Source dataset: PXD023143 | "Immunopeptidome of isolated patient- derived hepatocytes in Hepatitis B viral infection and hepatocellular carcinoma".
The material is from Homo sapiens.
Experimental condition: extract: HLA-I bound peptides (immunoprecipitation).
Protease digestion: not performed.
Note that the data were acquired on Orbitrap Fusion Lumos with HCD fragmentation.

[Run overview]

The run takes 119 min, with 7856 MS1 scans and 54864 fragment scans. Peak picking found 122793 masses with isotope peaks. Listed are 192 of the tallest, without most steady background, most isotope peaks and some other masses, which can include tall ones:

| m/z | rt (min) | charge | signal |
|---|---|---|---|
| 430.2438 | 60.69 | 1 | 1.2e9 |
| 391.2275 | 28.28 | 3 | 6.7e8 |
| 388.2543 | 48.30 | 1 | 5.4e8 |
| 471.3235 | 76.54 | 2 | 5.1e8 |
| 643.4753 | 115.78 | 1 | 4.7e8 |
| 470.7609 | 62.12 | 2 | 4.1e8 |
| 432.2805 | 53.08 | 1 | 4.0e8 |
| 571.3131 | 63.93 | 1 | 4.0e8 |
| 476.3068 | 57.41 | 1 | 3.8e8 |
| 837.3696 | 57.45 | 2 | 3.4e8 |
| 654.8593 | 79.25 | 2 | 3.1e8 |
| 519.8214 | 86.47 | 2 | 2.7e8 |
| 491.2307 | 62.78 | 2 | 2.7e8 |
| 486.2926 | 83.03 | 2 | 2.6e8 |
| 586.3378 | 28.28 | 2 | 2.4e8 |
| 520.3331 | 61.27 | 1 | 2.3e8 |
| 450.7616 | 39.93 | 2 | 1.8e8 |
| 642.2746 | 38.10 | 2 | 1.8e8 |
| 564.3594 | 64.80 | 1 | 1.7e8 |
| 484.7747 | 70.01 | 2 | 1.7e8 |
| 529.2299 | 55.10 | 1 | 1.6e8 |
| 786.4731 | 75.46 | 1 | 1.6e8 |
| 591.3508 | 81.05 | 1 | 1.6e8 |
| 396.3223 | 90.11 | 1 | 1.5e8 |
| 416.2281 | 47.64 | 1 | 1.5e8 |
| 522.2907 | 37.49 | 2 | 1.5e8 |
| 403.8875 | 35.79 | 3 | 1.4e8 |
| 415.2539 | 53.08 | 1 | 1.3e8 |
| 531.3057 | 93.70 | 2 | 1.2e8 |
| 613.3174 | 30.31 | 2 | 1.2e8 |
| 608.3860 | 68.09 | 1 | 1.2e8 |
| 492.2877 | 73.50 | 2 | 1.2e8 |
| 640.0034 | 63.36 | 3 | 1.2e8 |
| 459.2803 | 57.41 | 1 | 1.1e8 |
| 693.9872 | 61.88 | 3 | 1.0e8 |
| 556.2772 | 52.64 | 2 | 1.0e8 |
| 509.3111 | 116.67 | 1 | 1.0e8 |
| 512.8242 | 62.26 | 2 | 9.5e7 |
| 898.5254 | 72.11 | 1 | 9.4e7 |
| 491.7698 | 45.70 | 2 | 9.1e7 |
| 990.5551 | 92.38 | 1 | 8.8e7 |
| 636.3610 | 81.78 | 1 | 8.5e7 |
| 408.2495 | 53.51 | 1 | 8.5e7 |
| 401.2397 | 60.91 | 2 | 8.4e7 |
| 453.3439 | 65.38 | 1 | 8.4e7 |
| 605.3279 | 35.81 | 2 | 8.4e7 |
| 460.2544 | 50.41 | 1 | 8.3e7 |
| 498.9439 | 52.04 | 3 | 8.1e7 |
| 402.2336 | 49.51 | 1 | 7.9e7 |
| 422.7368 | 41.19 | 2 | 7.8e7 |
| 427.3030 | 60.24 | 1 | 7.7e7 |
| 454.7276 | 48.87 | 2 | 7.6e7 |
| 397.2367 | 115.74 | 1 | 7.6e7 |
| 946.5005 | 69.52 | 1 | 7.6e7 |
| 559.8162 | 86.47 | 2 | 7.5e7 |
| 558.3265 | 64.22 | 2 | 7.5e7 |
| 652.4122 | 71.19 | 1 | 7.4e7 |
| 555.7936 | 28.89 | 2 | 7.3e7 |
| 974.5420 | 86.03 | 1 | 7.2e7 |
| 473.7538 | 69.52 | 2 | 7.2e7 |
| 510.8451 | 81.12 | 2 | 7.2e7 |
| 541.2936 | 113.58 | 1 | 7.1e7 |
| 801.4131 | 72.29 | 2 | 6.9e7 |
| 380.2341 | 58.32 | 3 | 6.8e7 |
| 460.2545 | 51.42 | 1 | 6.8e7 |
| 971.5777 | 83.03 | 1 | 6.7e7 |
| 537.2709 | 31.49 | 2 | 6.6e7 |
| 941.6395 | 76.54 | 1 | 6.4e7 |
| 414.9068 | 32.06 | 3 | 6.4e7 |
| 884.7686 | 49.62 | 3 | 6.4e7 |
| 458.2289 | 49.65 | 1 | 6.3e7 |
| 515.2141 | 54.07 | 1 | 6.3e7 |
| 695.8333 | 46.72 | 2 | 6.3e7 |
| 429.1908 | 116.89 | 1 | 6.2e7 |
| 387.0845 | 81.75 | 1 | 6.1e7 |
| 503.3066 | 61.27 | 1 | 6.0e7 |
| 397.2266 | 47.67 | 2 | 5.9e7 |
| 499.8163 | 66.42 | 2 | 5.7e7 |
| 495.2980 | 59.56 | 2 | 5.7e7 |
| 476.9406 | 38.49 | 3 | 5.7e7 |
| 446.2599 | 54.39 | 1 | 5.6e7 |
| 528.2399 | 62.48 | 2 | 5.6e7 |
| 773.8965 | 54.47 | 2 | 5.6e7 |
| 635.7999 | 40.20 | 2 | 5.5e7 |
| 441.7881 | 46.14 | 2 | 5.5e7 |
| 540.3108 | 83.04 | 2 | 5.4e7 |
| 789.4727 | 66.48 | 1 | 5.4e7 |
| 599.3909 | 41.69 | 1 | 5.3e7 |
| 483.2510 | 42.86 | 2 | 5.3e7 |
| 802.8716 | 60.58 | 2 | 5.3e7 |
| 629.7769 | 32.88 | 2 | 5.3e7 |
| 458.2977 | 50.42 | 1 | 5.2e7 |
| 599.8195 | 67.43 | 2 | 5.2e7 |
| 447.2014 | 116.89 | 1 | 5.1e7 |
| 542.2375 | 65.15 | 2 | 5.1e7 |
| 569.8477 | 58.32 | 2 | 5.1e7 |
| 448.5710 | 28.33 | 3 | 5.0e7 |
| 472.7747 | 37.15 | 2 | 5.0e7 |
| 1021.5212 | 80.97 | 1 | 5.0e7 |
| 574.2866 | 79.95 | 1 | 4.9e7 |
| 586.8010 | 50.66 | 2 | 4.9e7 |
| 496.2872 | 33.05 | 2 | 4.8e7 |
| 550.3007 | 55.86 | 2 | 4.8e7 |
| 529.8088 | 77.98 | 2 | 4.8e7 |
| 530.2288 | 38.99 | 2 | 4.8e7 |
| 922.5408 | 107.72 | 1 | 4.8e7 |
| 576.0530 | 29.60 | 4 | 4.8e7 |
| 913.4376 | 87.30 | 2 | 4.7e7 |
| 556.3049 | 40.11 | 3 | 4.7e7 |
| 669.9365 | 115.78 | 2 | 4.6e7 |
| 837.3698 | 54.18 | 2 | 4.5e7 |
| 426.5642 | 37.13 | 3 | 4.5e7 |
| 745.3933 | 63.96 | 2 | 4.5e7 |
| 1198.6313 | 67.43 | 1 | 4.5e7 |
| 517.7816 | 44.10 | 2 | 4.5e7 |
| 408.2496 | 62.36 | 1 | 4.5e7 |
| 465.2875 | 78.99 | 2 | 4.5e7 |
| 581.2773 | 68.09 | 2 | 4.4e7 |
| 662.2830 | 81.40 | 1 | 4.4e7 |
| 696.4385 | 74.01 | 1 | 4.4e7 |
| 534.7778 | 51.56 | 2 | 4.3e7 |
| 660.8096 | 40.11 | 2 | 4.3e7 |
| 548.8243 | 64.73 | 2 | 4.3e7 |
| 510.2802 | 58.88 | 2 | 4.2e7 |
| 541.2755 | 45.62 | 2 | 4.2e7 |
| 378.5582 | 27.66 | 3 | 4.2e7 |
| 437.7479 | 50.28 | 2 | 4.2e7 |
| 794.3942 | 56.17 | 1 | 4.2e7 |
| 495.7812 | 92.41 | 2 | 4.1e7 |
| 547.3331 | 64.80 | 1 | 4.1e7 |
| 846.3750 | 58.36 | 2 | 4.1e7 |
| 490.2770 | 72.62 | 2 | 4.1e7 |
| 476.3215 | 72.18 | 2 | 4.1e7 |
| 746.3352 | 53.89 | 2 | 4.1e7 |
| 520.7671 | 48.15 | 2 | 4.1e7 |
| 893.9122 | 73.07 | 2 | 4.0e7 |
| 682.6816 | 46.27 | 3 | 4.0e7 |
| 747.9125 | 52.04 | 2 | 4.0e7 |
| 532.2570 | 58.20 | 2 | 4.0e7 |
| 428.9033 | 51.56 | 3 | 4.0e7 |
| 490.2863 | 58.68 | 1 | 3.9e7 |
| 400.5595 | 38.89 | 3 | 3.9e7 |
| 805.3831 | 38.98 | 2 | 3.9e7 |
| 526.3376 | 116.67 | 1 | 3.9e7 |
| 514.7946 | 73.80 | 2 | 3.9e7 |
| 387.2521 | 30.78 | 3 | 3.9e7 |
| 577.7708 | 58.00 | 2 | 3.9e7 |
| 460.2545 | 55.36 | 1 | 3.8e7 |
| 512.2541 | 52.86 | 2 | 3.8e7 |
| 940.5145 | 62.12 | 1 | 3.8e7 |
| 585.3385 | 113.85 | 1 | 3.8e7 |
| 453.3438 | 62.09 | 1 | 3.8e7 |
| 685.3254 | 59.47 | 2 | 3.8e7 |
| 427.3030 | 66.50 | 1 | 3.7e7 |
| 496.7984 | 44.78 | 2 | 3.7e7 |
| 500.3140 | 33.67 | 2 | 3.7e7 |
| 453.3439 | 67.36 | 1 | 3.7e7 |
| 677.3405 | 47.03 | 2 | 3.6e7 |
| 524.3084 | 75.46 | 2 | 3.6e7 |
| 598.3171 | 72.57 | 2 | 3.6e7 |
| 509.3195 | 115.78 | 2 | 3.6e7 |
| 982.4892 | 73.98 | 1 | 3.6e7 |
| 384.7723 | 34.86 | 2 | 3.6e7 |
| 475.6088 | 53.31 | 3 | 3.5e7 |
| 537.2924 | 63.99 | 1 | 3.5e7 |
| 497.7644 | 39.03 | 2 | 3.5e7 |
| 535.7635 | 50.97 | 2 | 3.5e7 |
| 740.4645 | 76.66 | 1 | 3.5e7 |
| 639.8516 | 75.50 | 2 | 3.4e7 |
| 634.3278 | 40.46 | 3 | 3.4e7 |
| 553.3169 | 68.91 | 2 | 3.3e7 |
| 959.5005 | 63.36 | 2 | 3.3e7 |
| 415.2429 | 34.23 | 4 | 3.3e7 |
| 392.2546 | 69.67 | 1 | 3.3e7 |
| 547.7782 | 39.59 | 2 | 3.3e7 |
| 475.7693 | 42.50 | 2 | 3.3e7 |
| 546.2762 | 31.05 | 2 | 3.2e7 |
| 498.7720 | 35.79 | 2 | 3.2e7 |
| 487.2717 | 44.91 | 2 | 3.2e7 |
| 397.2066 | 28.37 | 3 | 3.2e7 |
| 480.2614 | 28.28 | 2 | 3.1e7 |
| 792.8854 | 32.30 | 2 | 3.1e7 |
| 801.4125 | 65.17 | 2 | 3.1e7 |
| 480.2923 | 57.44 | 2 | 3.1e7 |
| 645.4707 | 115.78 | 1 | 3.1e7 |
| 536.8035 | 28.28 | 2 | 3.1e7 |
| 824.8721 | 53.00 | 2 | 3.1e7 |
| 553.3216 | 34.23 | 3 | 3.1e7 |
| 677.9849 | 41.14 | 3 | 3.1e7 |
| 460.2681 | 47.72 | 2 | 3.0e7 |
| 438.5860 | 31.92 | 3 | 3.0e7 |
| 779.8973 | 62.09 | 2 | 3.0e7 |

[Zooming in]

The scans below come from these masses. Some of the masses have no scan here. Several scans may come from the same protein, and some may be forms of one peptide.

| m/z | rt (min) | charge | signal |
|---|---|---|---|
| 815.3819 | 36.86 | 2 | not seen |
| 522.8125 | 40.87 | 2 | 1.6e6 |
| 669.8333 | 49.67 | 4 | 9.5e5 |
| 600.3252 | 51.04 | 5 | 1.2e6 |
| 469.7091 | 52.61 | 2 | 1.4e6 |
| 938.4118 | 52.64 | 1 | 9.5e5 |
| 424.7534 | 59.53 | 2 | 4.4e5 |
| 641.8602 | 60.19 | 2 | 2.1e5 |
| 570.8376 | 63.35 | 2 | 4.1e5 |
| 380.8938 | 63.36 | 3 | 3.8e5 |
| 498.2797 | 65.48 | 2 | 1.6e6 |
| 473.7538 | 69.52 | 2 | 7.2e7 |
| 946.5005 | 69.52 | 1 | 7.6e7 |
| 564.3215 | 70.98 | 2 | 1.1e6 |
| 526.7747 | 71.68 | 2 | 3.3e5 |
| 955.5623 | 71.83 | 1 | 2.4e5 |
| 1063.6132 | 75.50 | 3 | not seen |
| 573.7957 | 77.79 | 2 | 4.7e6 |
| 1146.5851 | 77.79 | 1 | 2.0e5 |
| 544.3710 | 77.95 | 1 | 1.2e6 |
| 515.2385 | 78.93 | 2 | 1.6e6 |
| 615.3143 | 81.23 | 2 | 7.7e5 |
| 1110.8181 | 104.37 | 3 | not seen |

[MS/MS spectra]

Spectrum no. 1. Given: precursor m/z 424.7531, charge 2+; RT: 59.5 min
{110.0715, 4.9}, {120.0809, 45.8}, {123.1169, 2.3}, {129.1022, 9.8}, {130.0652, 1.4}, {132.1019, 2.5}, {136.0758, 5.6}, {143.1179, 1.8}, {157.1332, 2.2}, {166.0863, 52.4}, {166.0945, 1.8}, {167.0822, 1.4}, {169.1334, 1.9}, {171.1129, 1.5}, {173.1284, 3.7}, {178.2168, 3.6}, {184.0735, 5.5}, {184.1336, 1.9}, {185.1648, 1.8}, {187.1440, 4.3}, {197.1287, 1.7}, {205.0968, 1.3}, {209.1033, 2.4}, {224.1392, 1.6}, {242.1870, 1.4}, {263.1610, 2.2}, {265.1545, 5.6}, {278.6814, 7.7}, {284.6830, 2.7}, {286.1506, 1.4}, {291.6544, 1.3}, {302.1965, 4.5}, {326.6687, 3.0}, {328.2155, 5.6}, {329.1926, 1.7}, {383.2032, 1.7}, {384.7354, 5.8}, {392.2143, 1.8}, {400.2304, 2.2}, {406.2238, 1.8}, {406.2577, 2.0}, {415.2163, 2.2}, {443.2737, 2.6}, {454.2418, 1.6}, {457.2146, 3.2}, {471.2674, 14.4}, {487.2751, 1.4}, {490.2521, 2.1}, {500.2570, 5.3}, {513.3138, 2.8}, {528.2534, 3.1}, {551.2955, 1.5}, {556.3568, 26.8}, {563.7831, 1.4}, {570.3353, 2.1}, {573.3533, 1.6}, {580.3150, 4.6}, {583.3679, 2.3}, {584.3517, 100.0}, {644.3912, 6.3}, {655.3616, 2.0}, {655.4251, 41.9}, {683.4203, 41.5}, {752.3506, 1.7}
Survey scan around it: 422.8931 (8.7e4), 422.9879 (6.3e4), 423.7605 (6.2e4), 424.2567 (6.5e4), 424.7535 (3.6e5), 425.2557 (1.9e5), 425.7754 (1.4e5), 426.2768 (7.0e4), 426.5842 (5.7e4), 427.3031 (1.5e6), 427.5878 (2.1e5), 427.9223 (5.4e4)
Assignment: ATRAALVF (0.90)
From: Solute carrier family 15 member 3 (SLC15A3, Q8IY34)
Assignments:
F immonium	120.0809
y(1)	166.0863
y(2)	265.1545
b(3)	329.1926
b(4)-NH3	383.2032
b(4)	400.2304
a(5)	443.2737
b(5)-NH3	454.2418
b(5)	471.2674
a(6)	556.3568
b(6)	584.3517
a(7)	655.4251
b(7)	683.4203

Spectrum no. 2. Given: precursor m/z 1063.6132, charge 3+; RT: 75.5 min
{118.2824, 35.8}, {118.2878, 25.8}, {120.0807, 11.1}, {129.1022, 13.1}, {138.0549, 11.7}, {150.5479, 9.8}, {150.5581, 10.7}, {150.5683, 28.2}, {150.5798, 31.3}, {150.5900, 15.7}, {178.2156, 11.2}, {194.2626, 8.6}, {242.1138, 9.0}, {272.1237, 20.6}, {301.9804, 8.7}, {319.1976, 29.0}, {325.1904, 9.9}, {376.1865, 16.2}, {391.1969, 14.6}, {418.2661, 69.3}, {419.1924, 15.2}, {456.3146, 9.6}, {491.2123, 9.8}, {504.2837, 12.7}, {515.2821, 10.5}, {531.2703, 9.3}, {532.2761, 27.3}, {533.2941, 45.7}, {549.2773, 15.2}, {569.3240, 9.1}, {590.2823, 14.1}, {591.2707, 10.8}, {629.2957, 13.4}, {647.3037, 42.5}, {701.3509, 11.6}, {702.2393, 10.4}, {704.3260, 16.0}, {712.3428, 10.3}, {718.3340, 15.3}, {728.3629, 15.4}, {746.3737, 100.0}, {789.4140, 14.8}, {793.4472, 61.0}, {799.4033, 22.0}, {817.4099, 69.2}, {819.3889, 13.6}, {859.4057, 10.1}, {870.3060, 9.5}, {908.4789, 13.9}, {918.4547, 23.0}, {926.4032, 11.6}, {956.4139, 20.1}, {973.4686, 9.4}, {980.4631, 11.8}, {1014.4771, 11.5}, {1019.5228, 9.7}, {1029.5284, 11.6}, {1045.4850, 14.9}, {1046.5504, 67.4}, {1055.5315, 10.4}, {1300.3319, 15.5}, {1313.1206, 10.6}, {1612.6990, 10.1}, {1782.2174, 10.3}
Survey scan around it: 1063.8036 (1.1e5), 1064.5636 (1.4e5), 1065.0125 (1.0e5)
Assignment: unidentified

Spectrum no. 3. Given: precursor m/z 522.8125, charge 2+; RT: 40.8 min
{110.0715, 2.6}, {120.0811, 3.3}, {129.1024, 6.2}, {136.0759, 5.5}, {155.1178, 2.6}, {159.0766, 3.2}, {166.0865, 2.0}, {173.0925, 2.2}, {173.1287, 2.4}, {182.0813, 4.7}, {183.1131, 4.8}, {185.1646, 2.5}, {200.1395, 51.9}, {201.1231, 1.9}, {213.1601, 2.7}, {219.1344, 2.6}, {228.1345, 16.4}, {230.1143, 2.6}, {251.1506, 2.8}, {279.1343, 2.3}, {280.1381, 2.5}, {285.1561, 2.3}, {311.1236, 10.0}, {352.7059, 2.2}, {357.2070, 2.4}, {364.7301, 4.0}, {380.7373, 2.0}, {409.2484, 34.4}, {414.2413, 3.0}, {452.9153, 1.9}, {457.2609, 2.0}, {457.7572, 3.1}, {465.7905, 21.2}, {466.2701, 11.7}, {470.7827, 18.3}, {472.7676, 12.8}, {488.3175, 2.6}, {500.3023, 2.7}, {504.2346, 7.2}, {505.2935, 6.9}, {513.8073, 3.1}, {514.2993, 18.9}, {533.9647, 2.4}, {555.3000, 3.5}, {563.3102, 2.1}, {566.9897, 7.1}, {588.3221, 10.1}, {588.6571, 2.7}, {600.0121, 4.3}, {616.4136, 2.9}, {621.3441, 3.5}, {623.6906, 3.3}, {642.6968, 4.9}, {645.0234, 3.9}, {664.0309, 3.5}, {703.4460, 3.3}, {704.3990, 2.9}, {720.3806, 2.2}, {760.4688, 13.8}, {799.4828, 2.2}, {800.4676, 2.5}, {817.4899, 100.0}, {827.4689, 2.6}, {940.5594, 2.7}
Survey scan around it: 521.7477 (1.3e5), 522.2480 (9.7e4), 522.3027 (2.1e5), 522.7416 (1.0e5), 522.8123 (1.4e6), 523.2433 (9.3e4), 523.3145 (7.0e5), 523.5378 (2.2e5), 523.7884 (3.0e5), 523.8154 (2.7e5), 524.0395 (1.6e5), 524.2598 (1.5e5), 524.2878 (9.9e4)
Assignment: NLGGSKRISI (0.99)
From: Keratin, type II cytoskeletal 5 (KRT5, P13647) (or a close relative), a common contaminant
Assignments:
a(2)	200.1395
y(2)-H2O	201.1231
y(2)	219.1344
b(2)	228.1345
b(3)	285.1561
b(7)(2+)	357.2070
y(7)(2+)	380.7373
y(8)(2+)	409.2484
b(9)(2+)	457.2609
y(9)(2+)	465.7905
y(4)	488.3175
precursor-H2O(2+)	513.8073
precursor-NH3(2+)	514.2993
y(5)	616.4136
y(6)	703.4460
y(7)	760.4688
y(8)-H2O	799.4828
y(8)-NH3	800.4676
y(8)	817.4899

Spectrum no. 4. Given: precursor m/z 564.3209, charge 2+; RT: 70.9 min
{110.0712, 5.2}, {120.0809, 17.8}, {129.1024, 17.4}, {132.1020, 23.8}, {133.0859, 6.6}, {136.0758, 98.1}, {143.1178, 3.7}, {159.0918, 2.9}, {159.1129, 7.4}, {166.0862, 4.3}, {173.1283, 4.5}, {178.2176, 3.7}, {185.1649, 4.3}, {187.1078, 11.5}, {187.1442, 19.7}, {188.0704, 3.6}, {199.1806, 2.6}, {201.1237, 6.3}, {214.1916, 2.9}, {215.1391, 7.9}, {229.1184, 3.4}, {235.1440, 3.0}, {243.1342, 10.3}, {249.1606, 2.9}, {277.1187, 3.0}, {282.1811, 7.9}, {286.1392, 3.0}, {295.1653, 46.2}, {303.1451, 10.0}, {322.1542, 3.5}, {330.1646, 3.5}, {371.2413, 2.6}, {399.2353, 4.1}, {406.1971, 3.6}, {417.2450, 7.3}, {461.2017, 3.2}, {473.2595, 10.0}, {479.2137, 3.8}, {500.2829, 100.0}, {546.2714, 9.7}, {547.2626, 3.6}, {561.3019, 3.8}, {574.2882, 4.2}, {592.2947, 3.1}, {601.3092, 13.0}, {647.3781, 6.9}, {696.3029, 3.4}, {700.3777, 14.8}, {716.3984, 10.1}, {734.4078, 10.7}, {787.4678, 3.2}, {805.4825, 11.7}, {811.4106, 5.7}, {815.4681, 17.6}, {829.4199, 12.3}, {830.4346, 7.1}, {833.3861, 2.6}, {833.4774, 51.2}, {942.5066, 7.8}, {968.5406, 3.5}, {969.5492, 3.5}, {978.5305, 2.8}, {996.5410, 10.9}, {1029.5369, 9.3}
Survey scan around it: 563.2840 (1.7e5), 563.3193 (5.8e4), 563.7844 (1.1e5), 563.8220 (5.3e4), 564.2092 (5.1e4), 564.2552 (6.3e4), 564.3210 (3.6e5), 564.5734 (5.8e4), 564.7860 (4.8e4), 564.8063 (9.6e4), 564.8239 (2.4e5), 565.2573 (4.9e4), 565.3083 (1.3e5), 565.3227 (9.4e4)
Assignment: KIIEYSVYL (0.99)
From: Host cell factor 1 (HCFC1, P51610)
Assignments:
y(1)	132.1020
Y immonium	136.0758
internal SV-CO	159.1129
internal SV	187.1078
a(2)	214.1916
internal IE-CO	215.1391
internal IE	243.1342
y(2)	295.1653
internal IEY	406.1971
b(7)(2+)	417.2450
internal EYSV	479.2137
b(5)	647.3781
b(6)-H2O	716.3984
b(6)	734.4078
a(7)	805.4825
b(7)-H2O	815.4681
b(7)	833.4774
a(8)	968.5406
a(8)+i	969.5492
b(8)-H2O	978.5305
b(8)	996.5410

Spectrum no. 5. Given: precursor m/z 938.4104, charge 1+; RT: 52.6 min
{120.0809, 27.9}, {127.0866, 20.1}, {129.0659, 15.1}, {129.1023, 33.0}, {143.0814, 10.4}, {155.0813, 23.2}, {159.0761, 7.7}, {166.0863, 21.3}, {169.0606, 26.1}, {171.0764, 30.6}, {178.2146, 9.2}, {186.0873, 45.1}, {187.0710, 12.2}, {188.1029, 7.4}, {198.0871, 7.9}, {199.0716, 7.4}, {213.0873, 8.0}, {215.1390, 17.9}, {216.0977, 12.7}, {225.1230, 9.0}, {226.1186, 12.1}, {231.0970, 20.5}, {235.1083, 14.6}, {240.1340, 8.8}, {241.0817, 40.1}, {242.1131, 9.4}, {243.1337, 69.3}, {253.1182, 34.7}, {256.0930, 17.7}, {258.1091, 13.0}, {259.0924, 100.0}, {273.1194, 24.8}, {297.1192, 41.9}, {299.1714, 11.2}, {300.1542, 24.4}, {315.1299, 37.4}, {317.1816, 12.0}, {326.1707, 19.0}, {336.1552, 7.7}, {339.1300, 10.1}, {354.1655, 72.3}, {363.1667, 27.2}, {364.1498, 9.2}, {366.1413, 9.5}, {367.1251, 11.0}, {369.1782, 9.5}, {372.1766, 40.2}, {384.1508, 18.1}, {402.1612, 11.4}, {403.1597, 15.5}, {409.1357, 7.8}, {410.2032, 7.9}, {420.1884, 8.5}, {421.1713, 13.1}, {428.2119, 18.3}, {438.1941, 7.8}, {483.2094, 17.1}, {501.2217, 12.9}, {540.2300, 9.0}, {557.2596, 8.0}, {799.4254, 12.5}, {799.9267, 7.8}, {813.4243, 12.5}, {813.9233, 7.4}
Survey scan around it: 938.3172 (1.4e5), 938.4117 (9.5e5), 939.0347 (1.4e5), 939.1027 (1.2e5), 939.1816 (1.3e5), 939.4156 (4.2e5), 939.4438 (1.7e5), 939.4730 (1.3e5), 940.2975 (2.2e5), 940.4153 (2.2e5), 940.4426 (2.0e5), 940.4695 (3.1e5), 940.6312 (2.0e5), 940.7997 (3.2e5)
Assignment: EELEGQSF (0.99)
From: GTPase IMAP family member 7 (GIMAP7, Q8NHV1)
Assignments:
F immonium	120.0809
y(1)	166.0863
a(2)	231.0970
y(2)-H2O	235.1083
y(2)	253.1182
b(2)	259.0924
internal GQS	273.1194
internal EGQ-H2O	297.1192
internal LEG	300.1542
internal EGQ	315.1299
y(3)-H2O	363.1667
b(3)	372.1766
internal EGQS	402.1612
y(4)-H2O	420.1884
y(4)-NH3	421.1713
internal LEGQ	428.2119
y(4)	438.1941
b(4)-H2O	483.2094
b(4)	501.2217
b(5)-H2O	540.2300

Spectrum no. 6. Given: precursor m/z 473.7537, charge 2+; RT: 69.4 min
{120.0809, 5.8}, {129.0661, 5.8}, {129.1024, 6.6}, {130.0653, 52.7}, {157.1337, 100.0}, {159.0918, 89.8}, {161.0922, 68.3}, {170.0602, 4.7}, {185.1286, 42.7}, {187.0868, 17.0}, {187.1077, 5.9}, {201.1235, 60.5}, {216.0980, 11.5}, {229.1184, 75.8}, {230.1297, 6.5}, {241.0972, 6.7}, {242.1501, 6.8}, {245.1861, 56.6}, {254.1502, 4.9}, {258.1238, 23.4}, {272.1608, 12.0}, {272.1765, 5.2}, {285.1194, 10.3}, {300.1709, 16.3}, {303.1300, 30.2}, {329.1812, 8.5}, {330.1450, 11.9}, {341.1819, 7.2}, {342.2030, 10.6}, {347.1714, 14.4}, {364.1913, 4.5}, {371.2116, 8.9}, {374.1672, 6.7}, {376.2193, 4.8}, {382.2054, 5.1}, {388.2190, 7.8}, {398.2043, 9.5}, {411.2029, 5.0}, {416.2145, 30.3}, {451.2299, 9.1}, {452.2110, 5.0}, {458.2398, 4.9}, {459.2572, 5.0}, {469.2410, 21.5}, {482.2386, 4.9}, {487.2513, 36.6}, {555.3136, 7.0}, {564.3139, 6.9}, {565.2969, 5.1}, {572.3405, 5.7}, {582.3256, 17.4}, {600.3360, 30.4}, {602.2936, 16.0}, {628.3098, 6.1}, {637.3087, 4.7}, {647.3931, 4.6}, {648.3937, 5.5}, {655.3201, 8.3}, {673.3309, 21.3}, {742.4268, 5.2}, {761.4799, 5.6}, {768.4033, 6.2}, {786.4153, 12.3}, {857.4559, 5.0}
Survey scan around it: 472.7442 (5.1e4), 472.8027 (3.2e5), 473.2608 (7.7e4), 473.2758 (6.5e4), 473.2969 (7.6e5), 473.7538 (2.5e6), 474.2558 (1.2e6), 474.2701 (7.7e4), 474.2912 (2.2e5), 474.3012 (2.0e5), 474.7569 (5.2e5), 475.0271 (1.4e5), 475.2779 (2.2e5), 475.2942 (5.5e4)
Assignment: ALSSQIWAA (0.99)
From: Hepcidin (HAMP, P81172)
Assignments:
a(2)	157.1337
W immonium	159.0918
y(2)	161.0922
b(2)	185.1286
internal LS	201.1235
internal SQ	216.0980
internal WA-CO	230.1297
internal QI	242.1501
b(3)-H2O	254.1502
internal WA	258.1238
b(3)	272.1608
internal IW-CO	272.1765
internal SSQ-H2O	285.1194
internal IW	300.1709
internal SSQ	303.1300
internal SQI	329.1812
b(4)-H2O	341.1819
y(3)	347.1714
internal LSSQ	416.2145
a(5)	459.2572
b(5)-H2O	469.2410
b(5)	487.2513
a(6)	572.3405
b(6)-H2O	582.3256
b(6)	600.3360
b(7)-H2O	768.4033
b(7)	786.4153
b(8)	857.4559

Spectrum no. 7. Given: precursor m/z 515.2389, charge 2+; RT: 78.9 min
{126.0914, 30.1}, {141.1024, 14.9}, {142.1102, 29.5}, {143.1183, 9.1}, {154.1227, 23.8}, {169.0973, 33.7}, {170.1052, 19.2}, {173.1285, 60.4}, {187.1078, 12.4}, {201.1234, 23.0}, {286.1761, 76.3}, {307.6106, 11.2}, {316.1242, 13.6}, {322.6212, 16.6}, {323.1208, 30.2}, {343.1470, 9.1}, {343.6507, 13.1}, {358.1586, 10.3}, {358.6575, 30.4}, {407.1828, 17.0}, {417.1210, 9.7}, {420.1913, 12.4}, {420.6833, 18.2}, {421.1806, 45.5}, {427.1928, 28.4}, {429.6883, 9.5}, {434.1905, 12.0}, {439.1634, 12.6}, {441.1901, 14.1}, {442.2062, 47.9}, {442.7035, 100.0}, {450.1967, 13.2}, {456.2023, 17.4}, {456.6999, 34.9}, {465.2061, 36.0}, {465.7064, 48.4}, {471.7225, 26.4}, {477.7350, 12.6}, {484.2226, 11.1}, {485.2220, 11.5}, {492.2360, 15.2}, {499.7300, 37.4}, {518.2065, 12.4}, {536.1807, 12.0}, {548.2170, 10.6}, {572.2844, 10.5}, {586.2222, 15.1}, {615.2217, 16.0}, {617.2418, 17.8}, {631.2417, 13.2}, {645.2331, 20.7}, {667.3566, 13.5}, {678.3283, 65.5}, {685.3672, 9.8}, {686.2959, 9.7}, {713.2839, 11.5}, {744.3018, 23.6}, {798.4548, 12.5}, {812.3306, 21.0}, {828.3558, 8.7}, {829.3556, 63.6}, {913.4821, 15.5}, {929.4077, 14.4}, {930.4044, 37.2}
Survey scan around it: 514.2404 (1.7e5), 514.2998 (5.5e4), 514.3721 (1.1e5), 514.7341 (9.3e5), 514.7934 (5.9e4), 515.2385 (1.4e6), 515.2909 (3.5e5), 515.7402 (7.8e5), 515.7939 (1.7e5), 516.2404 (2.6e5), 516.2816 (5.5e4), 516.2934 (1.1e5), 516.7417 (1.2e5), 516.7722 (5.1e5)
Assignment: not identified

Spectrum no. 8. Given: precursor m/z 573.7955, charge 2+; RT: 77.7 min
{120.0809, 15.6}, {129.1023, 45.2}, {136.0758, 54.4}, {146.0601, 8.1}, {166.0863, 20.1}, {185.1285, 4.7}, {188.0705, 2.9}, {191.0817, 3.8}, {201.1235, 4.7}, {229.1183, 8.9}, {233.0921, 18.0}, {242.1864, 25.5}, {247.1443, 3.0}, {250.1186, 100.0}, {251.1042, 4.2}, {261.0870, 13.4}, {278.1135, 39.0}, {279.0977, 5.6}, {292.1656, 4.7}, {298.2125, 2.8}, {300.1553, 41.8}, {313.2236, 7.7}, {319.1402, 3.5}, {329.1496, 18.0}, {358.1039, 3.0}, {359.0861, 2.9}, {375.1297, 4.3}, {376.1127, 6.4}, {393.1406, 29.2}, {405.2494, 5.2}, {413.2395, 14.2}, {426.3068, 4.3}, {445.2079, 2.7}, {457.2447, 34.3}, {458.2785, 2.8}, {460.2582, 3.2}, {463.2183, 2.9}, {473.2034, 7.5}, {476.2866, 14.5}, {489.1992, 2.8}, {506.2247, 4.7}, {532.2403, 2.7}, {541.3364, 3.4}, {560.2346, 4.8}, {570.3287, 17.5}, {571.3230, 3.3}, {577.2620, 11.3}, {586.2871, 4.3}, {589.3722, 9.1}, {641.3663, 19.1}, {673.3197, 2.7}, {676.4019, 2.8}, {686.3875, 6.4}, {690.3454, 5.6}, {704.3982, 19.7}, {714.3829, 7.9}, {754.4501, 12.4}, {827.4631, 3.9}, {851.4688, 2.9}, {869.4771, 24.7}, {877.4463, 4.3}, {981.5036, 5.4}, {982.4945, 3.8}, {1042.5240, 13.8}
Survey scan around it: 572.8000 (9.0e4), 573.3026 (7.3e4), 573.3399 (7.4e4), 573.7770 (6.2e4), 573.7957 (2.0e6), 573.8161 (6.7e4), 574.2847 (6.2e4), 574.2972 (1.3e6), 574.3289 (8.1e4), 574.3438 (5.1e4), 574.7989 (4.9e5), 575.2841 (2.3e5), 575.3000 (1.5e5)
Assignment: NYDLALKYF (0.99)
From: Protein sel-1 homolog 1 (SEL1L, Q9UBV2)
Assignments:
F immonium	120.0809
Y immonium	136.0758
y(1)	166.0863
internal LA	185.1285
internal DL-CO	201.1235
internal DL	229.1183
internal LK	242.1864
a(2)	250.1186
internal YD-CO	251.1042
b(2)-NH3	261.0870
b(2)	278.1135
internal YD	279.0977
internal KY	292.1656
internal LAL	298.2125
internal DLA	300.1553
internal ALK	313.2236
y(2)	329.1496
b(3)-H2O	375.1297
b(3)-NH3	376.1127
b(3)	393.1406
internal LKY	405.2494
internal DLAL	413.2395
internal LALK	426.3068
y(3)	457.2447
internal YDLA	463.2183
internal ALKY	476.2866
b(4)-NH3	489.1992
b(4)	506.2247
b(5)-NH3	560.2346
y(4)	570.3287
b(5)	577.2620
y(5)	641.3663
b(6)-NH3	673.3197
b(6)	690.3454
y(6)	754.4501
y(7)-H2O	851.4688
y(7)	869.4771
b(8)	981.5036

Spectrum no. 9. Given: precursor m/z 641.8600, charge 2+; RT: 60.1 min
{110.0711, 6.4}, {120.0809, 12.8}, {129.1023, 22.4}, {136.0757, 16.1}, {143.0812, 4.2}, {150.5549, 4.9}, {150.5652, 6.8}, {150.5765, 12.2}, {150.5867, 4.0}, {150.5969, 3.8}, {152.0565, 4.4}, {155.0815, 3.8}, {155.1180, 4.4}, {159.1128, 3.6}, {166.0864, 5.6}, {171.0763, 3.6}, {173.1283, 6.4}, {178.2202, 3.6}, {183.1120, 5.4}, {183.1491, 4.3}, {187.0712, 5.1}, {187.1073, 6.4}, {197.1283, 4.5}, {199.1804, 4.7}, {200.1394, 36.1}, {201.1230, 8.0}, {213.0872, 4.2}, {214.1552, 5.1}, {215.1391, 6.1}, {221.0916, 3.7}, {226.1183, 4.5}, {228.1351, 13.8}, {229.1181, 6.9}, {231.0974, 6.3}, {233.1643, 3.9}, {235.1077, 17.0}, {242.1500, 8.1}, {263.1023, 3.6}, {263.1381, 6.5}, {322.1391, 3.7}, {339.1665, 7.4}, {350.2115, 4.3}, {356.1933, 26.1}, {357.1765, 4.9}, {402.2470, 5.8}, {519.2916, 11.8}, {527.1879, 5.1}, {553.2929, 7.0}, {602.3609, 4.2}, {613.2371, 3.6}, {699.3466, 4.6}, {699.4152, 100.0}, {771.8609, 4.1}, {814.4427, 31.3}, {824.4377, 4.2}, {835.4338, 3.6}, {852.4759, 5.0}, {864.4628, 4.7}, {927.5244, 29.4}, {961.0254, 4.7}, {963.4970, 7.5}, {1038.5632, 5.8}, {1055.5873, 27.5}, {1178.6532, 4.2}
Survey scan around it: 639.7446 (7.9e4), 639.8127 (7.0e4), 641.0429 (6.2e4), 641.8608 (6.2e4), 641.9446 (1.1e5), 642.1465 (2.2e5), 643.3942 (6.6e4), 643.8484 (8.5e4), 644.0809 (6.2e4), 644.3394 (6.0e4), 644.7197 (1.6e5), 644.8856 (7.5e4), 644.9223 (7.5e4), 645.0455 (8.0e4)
Assignment: NLQIDPSIQRV (0.98)
From: Keratin, type II cytoskeletal 5 (KRT5, P13647) (or a close relative), a common contaminant
Assignments:
internal SI-CO	173.1283
internal SI-H2O	183.1120
a(2)	200.1394
internal SI	201.1230
internal DP	213.0872
internal LQ-CO	214.1552
b(2)	228.1351
internal ID	229.1181
internal LQ	242.1500
b(3)-NH3	339.1665
y(6)(2+)	350.2115
b(3)	356.1933
internal QID	357.1765
y(3)	402.2470
y(9)-H2O(2+)	519.2916
y(5)	602.3609
y(6)	699.4152
y(7)	814.4427
y(8)	927.5244
y(9)-NH3	1038.5632
y(9)	1055.5873

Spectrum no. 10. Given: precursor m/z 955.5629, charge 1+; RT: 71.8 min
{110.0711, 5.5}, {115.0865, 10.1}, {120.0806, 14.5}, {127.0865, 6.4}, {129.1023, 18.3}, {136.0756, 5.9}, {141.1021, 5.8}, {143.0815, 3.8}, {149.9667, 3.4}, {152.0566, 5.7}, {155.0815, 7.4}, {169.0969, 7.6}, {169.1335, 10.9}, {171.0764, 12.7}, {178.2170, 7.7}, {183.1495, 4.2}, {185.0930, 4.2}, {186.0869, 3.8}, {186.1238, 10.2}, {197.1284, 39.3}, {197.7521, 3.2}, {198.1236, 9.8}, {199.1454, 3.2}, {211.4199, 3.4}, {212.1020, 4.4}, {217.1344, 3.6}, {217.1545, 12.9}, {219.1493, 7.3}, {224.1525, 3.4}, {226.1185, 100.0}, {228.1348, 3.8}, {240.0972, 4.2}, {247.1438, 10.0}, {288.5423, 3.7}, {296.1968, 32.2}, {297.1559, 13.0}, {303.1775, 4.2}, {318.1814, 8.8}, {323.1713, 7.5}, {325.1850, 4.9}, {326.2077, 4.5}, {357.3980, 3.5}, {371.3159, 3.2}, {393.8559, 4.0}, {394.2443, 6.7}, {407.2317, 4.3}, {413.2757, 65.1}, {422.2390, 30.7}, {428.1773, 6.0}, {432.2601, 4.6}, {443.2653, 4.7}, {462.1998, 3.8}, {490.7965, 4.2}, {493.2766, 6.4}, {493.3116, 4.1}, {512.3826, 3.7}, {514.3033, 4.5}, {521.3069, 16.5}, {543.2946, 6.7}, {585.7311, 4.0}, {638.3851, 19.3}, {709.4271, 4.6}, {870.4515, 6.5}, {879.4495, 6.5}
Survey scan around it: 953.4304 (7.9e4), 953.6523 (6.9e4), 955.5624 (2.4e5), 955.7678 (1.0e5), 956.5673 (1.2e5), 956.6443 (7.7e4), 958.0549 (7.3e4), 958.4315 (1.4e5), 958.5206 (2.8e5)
Assignment: FVAPQPVVV (0.99)
From: Host cell factor 1 (HCFC1, P51610)
Assignments:
F immonium	120.0806
y(2)-H2O	199.1454
y(2)	217.1545
a(2)	219.1493
b(2)	247.1438
internal PVV	296.1968
internal APQ	297.1559
b(3)	318.1814
internal PQP	323.1713
internal QPV	325.1850
y(4)	413.2757
internal PQPV	422.2390
internal PQPVV	521.3069
b(5)	543.2946
y(6)	638.3851
y(7)	709.4271

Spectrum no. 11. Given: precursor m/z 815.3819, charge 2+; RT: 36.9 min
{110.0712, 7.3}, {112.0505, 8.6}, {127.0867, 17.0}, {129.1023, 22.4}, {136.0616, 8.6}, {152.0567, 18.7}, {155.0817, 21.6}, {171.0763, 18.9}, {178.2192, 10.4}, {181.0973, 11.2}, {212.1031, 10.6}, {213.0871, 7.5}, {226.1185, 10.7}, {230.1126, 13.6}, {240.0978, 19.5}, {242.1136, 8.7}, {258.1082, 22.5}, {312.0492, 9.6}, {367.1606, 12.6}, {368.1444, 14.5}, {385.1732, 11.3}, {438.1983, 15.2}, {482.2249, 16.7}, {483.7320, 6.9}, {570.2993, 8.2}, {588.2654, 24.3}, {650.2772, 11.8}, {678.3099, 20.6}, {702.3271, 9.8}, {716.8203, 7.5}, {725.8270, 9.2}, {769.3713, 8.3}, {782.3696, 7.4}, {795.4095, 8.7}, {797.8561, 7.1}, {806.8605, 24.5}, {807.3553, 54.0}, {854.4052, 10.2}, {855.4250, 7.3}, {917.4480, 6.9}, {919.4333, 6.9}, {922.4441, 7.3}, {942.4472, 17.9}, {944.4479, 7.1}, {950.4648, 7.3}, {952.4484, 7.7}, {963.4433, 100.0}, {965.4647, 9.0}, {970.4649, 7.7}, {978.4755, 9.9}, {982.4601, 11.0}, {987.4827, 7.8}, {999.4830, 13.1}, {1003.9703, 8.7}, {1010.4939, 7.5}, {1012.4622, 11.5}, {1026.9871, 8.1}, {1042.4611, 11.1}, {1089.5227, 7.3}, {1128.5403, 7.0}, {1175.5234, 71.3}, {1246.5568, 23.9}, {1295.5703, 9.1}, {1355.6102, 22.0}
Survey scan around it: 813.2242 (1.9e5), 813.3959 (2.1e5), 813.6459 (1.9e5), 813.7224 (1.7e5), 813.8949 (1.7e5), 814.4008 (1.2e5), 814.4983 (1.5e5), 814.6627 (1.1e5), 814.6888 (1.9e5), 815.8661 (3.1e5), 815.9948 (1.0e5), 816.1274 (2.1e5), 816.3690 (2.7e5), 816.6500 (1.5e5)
Assignment: unknown

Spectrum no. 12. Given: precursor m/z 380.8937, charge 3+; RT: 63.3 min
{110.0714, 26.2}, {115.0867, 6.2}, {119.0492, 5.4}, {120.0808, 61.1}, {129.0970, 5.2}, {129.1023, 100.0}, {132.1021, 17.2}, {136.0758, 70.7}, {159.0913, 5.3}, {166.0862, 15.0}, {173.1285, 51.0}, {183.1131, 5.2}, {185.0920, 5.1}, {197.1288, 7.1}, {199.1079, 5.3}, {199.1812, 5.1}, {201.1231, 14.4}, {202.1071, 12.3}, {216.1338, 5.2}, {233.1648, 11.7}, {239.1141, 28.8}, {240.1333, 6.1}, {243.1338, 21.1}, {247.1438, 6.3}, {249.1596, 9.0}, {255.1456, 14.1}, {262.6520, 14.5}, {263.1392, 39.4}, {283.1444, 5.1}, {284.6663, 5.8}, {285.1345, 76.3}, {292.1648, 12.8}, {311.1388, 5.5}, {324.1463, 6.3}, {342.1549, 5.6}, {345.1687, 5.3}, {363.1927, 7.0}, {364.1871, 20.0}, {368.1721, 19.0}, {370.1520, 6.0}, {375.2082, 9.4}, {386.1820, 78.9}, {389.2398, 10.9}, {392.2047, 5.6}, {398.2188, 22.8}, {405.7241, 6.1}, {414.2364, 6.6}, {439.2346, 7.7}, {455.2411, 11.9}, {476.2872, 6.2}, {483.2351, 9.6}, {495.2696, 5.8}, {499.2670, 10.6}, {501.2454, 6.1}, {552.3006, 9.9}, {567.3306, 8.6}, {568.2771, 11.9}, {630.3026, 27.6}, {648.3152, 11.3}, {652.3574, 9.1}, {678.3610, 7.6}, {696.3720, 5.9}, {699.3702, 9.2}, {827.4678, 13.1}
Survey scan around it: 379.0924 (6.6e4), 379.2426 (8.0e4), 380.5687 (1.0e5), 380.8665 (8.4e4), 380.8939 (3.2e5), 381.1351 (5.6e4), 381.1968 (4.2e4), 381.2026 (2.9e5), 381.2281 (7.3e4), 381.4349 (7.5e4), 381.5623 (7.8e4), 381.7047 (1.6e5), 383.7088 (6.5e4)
Assignment: ISLKFYKEL (0.99)
From: Actin-related protein 2/3 complex subunit 2 (ARPC2, O15144)
Assignments:
F immonium	120.0808
y(1)	132.1021
Y immonium	136.0758
a(2)	173.1285
b(2)-H2O	183.1131
b(2)	201.1231
y(2)-H2O	243.1338
y(3)	389.2398
y(6)-NH3(2+)	405.7241
y(6)(2+)	414.2364
internal KFY	439.2346
internal SLKF	476.2872
y(4)	552.3006
internal KFYK	567.3306
internal FYKE	568.2771
y(5)	699.3702
y(6)	827.4678

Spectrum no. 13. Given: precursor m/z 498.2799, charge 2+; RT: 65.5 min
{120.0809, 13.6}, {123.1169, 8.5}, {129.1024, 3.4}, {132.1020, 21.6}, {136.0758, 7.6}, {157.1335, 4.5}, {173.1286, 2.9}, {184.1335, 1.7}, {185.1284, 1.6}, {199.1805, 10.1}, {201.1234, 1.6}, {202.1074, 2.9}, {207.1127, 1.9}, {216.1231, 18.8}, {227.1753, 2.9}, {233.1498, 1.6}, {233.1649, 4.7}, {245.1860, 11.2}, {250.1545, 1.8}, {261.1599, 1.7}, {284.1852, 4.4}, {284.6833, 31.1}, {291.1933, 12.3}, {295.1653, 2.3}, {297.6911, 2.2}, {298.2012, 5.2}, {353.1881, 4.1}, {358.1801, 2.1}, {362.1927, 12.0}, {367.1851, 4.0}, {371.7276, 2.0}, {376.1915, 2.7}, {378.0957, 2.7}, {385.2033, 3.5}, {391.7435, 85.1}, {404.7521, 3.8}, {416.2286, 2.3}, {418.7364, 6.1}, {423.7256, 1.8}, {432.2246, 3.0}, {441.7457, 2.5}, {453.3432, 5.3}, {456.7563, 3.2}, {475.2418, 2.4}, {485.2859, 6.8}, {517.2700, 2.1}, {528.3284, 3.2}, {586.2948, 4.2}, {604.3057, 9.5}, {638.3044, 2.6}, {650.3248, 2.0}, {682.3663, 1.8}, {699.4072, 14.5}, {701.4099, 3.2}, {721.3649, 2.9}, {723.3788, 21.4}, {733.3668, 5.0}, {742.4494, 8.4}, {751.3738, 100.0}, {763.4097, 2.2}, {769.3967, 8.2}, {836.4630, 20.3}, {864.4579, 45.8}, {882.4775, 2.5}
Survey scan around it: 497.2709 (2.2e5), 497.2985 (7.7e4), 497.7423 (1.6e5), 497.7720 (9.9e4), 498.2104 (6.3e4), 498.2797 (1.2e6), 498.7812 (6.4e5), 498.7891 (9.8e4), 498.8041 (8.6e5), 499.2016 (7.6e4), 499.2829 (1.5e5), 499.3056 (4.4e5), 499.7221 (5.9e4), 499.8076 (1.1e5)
Assignment: TSRATSFLL (0.99)
From: Dolichyl-diphosphooligosaccharide--protein glycosyltransferase subunit 1 (RPN1, P04843)
Assignments:
F immonium	120.0809
y(1)	132.1020
y(2)-H2O	227.1753
y(2)	245.1860
b(7)-H2O(2+)	367.1851
b(7)(2+)	376.1915
b(4)	416.2286
b(8)-H2O(2+)	423.7256
b(5)	517.2700
b(6)-H2O	586.2948
b(6)	604.3057
a(7)	723.3788
b(7)-H2O	733.3668
b(7)	751.3738
a(8)	836.4630
b(8)	864.4579

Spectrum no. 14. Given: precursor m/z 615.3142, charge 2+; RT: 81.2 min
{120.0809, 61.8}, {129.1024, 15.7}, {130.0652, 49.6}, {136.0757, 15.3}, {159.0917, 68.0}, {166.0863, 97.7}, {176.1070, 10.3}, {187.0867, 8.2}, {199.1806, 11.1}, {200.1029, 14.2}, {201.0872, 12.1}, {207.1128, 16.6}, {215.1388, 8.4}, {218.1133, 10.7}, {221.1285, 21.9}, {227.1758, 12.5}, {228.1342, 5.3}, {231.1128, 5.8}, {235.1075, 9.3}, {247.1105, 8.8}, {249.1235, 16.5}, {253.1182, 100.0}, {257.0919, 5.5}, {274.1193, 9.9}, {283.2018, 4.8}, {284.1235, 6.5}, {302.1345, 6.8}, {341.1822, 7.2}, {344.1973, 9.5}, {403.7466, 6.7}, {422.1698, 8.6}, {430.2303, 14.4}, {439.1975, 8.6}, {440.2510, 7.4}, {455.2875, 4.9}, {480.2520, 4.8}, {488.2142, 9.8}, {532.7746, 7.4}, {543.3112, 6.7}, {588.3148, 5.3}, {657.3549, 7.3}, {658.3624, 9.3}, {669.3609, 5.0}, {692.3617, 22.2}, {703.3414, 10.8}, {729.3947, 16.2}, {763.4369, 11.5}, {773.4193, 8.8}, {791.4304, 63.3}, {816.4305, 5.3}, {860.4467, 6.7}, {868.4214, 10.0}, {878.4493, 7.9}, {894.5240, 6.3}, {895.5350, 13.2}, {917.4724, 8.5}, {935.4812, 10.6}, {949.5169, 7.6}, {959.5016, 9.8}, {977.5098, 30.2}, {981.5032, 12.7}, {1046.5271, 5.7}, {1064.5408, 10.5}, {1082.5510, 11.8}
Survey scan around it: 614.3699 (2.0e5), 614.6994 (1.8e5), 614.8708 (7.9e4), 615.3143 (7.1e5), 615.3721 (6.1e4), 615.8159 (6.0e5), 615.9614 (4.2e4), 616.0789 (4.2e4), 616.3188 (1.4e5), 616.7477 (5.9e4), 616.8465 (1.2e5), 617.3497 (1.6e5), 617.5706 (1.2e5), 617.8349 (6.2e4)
Assignment: FTIKSDVWSF (0.99)
From: Tyrosine-protein kinase Lyn (LYN, P07948) (or a close relative)
Assignments:
F immonium	120.0809
W immonium	159.0917
y(1)	166.0863
internal TI	215.1388
a(2)	221.1285
b(2)-H2O	231.1128
y(2)-H2O	235.1075
b(2)	249.1235
y(2)	253.1182
internal WS	274.1193
internal SDV-H2O	284.1235
internal SDV	302.1345
b(3)-H2O	344.1973
internal KSDV	430.2303
y(3)	439.1975
b(8)-H2O(2+)	480.2520
internal SDVW	488.2142
b(9)(2+)	532.7746
b(6)	692.3617
a(7)	763.4369
b(7)-H2O	773.4193
b(7)	791.4304
y(7)	868.4214
a(8)	949.5169
b(8)-H2O	959.5016
b(8)	977.5098
y(8)	981.5032
b(9)-H2O	1046.5271
b(9)	1064.5408
y(9)	1082.5510

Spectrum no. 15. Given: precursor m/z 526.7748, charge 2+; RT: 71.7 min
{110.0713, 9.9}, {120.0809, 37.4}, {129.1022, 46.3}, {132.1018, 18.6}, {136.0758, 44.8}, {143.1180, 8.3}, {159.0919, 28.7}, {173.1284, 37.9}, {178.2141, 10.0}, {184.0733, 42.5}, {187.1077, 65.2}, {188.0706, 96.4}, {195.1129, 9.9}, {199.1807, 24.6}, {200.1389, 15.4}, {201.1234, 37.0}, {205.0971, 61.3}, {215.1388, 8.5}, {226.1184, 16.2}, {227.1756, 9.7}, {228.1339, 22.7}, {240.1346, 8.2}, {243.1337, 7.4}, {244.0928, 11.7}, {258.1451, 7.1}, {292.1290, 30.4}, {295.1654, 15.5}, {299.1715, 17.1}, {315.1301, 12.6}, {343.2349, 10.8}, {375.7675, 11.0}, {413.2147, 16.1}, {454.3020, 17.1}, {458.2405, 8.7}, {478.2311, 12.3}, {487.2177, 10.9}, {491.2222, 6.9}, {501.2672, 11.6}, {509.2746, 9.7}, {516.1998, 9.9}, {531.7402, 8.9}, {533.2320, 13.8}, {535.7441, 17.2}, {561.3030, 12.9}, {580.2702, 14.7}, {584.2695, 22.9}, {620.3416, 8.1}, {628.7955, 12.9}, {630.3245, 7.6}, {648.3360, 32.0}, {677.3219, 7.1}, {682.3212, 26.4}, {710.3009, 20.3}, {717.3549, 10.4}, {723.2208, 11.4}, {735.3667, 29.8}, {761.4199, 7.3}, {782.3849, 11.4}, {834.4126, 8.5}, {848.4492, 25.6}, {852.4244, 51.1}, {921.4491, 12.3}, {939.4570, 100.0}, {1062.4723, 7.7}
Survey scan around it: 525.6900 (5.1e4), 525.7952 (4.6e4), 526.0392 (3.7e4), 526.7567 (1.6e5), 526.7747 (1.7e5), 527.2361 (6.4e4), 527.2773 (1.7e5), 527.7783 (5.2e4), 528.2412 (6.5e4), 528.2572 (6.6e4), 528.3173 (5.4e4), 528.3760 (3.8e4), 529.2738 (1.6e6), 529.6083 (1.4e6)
Assignment: ISGIKDFSW (0.99)
From: Eukaryotic translation initiation factor 3 subunit B (EIF3B, P55884)
Assignments:
F immonium	120.0809
W immonium	159.0919
a(2)	173.1284
b(2)	201.1234
y(1)	205.0971
b(3)-H2O	240.1346
b(3)	258.1451
y(2)	292.1290
internal KDFS	478.2311
y(5)	682.3212
b(7)	761.4199
y(7)-H2O	834.4126
b(8)	848.4492
y(7)	852.4244
y(8)-H2O	921.4491
y(8)	939.4570

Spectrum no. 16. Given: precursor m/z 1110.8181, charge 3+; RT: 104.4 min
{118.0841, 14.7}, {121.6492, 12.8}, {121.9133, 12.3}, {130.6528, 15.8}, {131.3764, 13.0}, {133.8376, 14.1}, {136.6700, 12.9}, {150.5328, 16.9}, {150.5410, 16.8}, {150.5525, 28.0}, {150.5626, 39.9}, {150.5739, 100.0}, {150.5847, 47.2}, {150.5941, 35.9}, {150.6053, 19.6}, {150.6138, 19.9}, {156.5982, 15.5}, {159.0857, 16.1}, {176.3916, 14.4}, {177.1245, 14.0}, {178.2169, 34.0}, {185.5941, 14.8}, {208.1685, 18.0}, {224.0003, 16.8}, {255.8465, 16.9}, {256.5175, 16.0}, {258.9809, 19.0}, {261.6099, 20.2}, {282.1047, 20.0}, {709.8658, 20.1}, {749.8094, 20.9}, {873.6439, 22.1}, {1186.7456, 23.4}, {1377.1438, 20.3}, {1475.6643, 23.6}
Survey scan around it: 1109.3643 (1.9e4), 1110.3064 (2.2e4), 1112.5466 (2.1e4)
Assignment: no confident match

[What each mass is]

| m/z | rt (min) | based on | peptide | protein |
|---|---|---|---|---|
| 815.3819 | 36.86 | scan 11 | unassigned | - |
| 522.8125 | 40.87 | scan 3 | NLGGSKRISI | KRT5 (or a close relative), a contaminant |
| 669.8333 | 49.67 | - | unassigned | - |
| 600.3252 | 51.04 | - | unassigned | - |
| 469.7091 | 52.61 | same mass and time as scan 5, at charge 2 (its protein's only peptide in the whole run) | EELEGQSF | GIMAP7 (rests on one peptide) |
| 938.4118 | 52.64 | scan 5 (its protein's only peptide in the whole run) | EELEGQSF | GIMAP7 (rests on one peptide) |
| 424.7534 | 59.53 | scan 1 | ATRAALVF | SLC15A3 |
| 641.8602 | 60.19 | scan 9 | NLQIDPSIQRV | KRT5 (or a close relative), a contaminant |
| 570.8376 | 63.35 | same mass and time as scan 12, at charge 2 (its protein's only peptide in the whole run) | ISLKFYKEL | ARPC2 (rests on one peptide) |
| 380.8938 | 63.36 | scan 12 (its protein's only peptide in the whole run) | ISLKFYKEL | ARPC2 (rests on one peptide) |
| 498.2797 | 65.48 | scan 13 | TSRATSFLL | RPN1 |
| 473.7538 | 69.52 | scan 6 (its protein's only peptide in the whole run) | ALSSQIWAA | HAMP (rests on one peptide) |
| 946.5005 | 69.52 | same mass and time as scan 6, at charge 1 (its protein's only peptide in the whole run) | ALSSQIWAA | HAMP (rests on one peptide) |
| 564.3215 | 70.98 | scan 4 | KIIEYSVYL | HCFC1 |
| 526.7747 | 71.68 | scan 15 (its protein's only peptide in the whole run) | ISGIKDFSW | EIF3B (rests on one peptide) |
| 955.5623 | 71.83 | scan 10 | FVAPQPVVV | HCFC1 |
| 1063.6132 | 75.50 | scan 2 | unassigned | - |
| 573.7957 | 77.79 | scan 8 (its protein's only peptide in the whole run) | NYDLALKYF | SEL1L (rests on one peptide) |
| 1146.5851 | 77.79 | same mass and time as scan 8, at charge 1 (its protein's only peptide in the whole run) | NYDLALKYF | SEL1L (rests on one peptide) |
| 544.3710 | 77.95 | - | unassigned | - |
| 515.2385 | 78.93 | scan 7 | unassigned | - |
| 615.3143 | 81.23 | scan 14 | FTIKSDVWSF | LYN (or a close relative) |
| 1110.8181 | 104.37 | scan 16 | unassigned | - |

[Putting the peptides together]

- Scans 3 and 9: 2 peptides of Keratin, type II cytoskeletal 5 (KRT5, P13647), a common contaminant. These scans cover residues 67-76 and 154-164 of its 590 residues.
- Scans 4 and 10: 2 peptides of Host cell factor 1 (HCFC1, P51610). These scans cover residues 1761-1769 and 1919-1927 of its 2035 residues.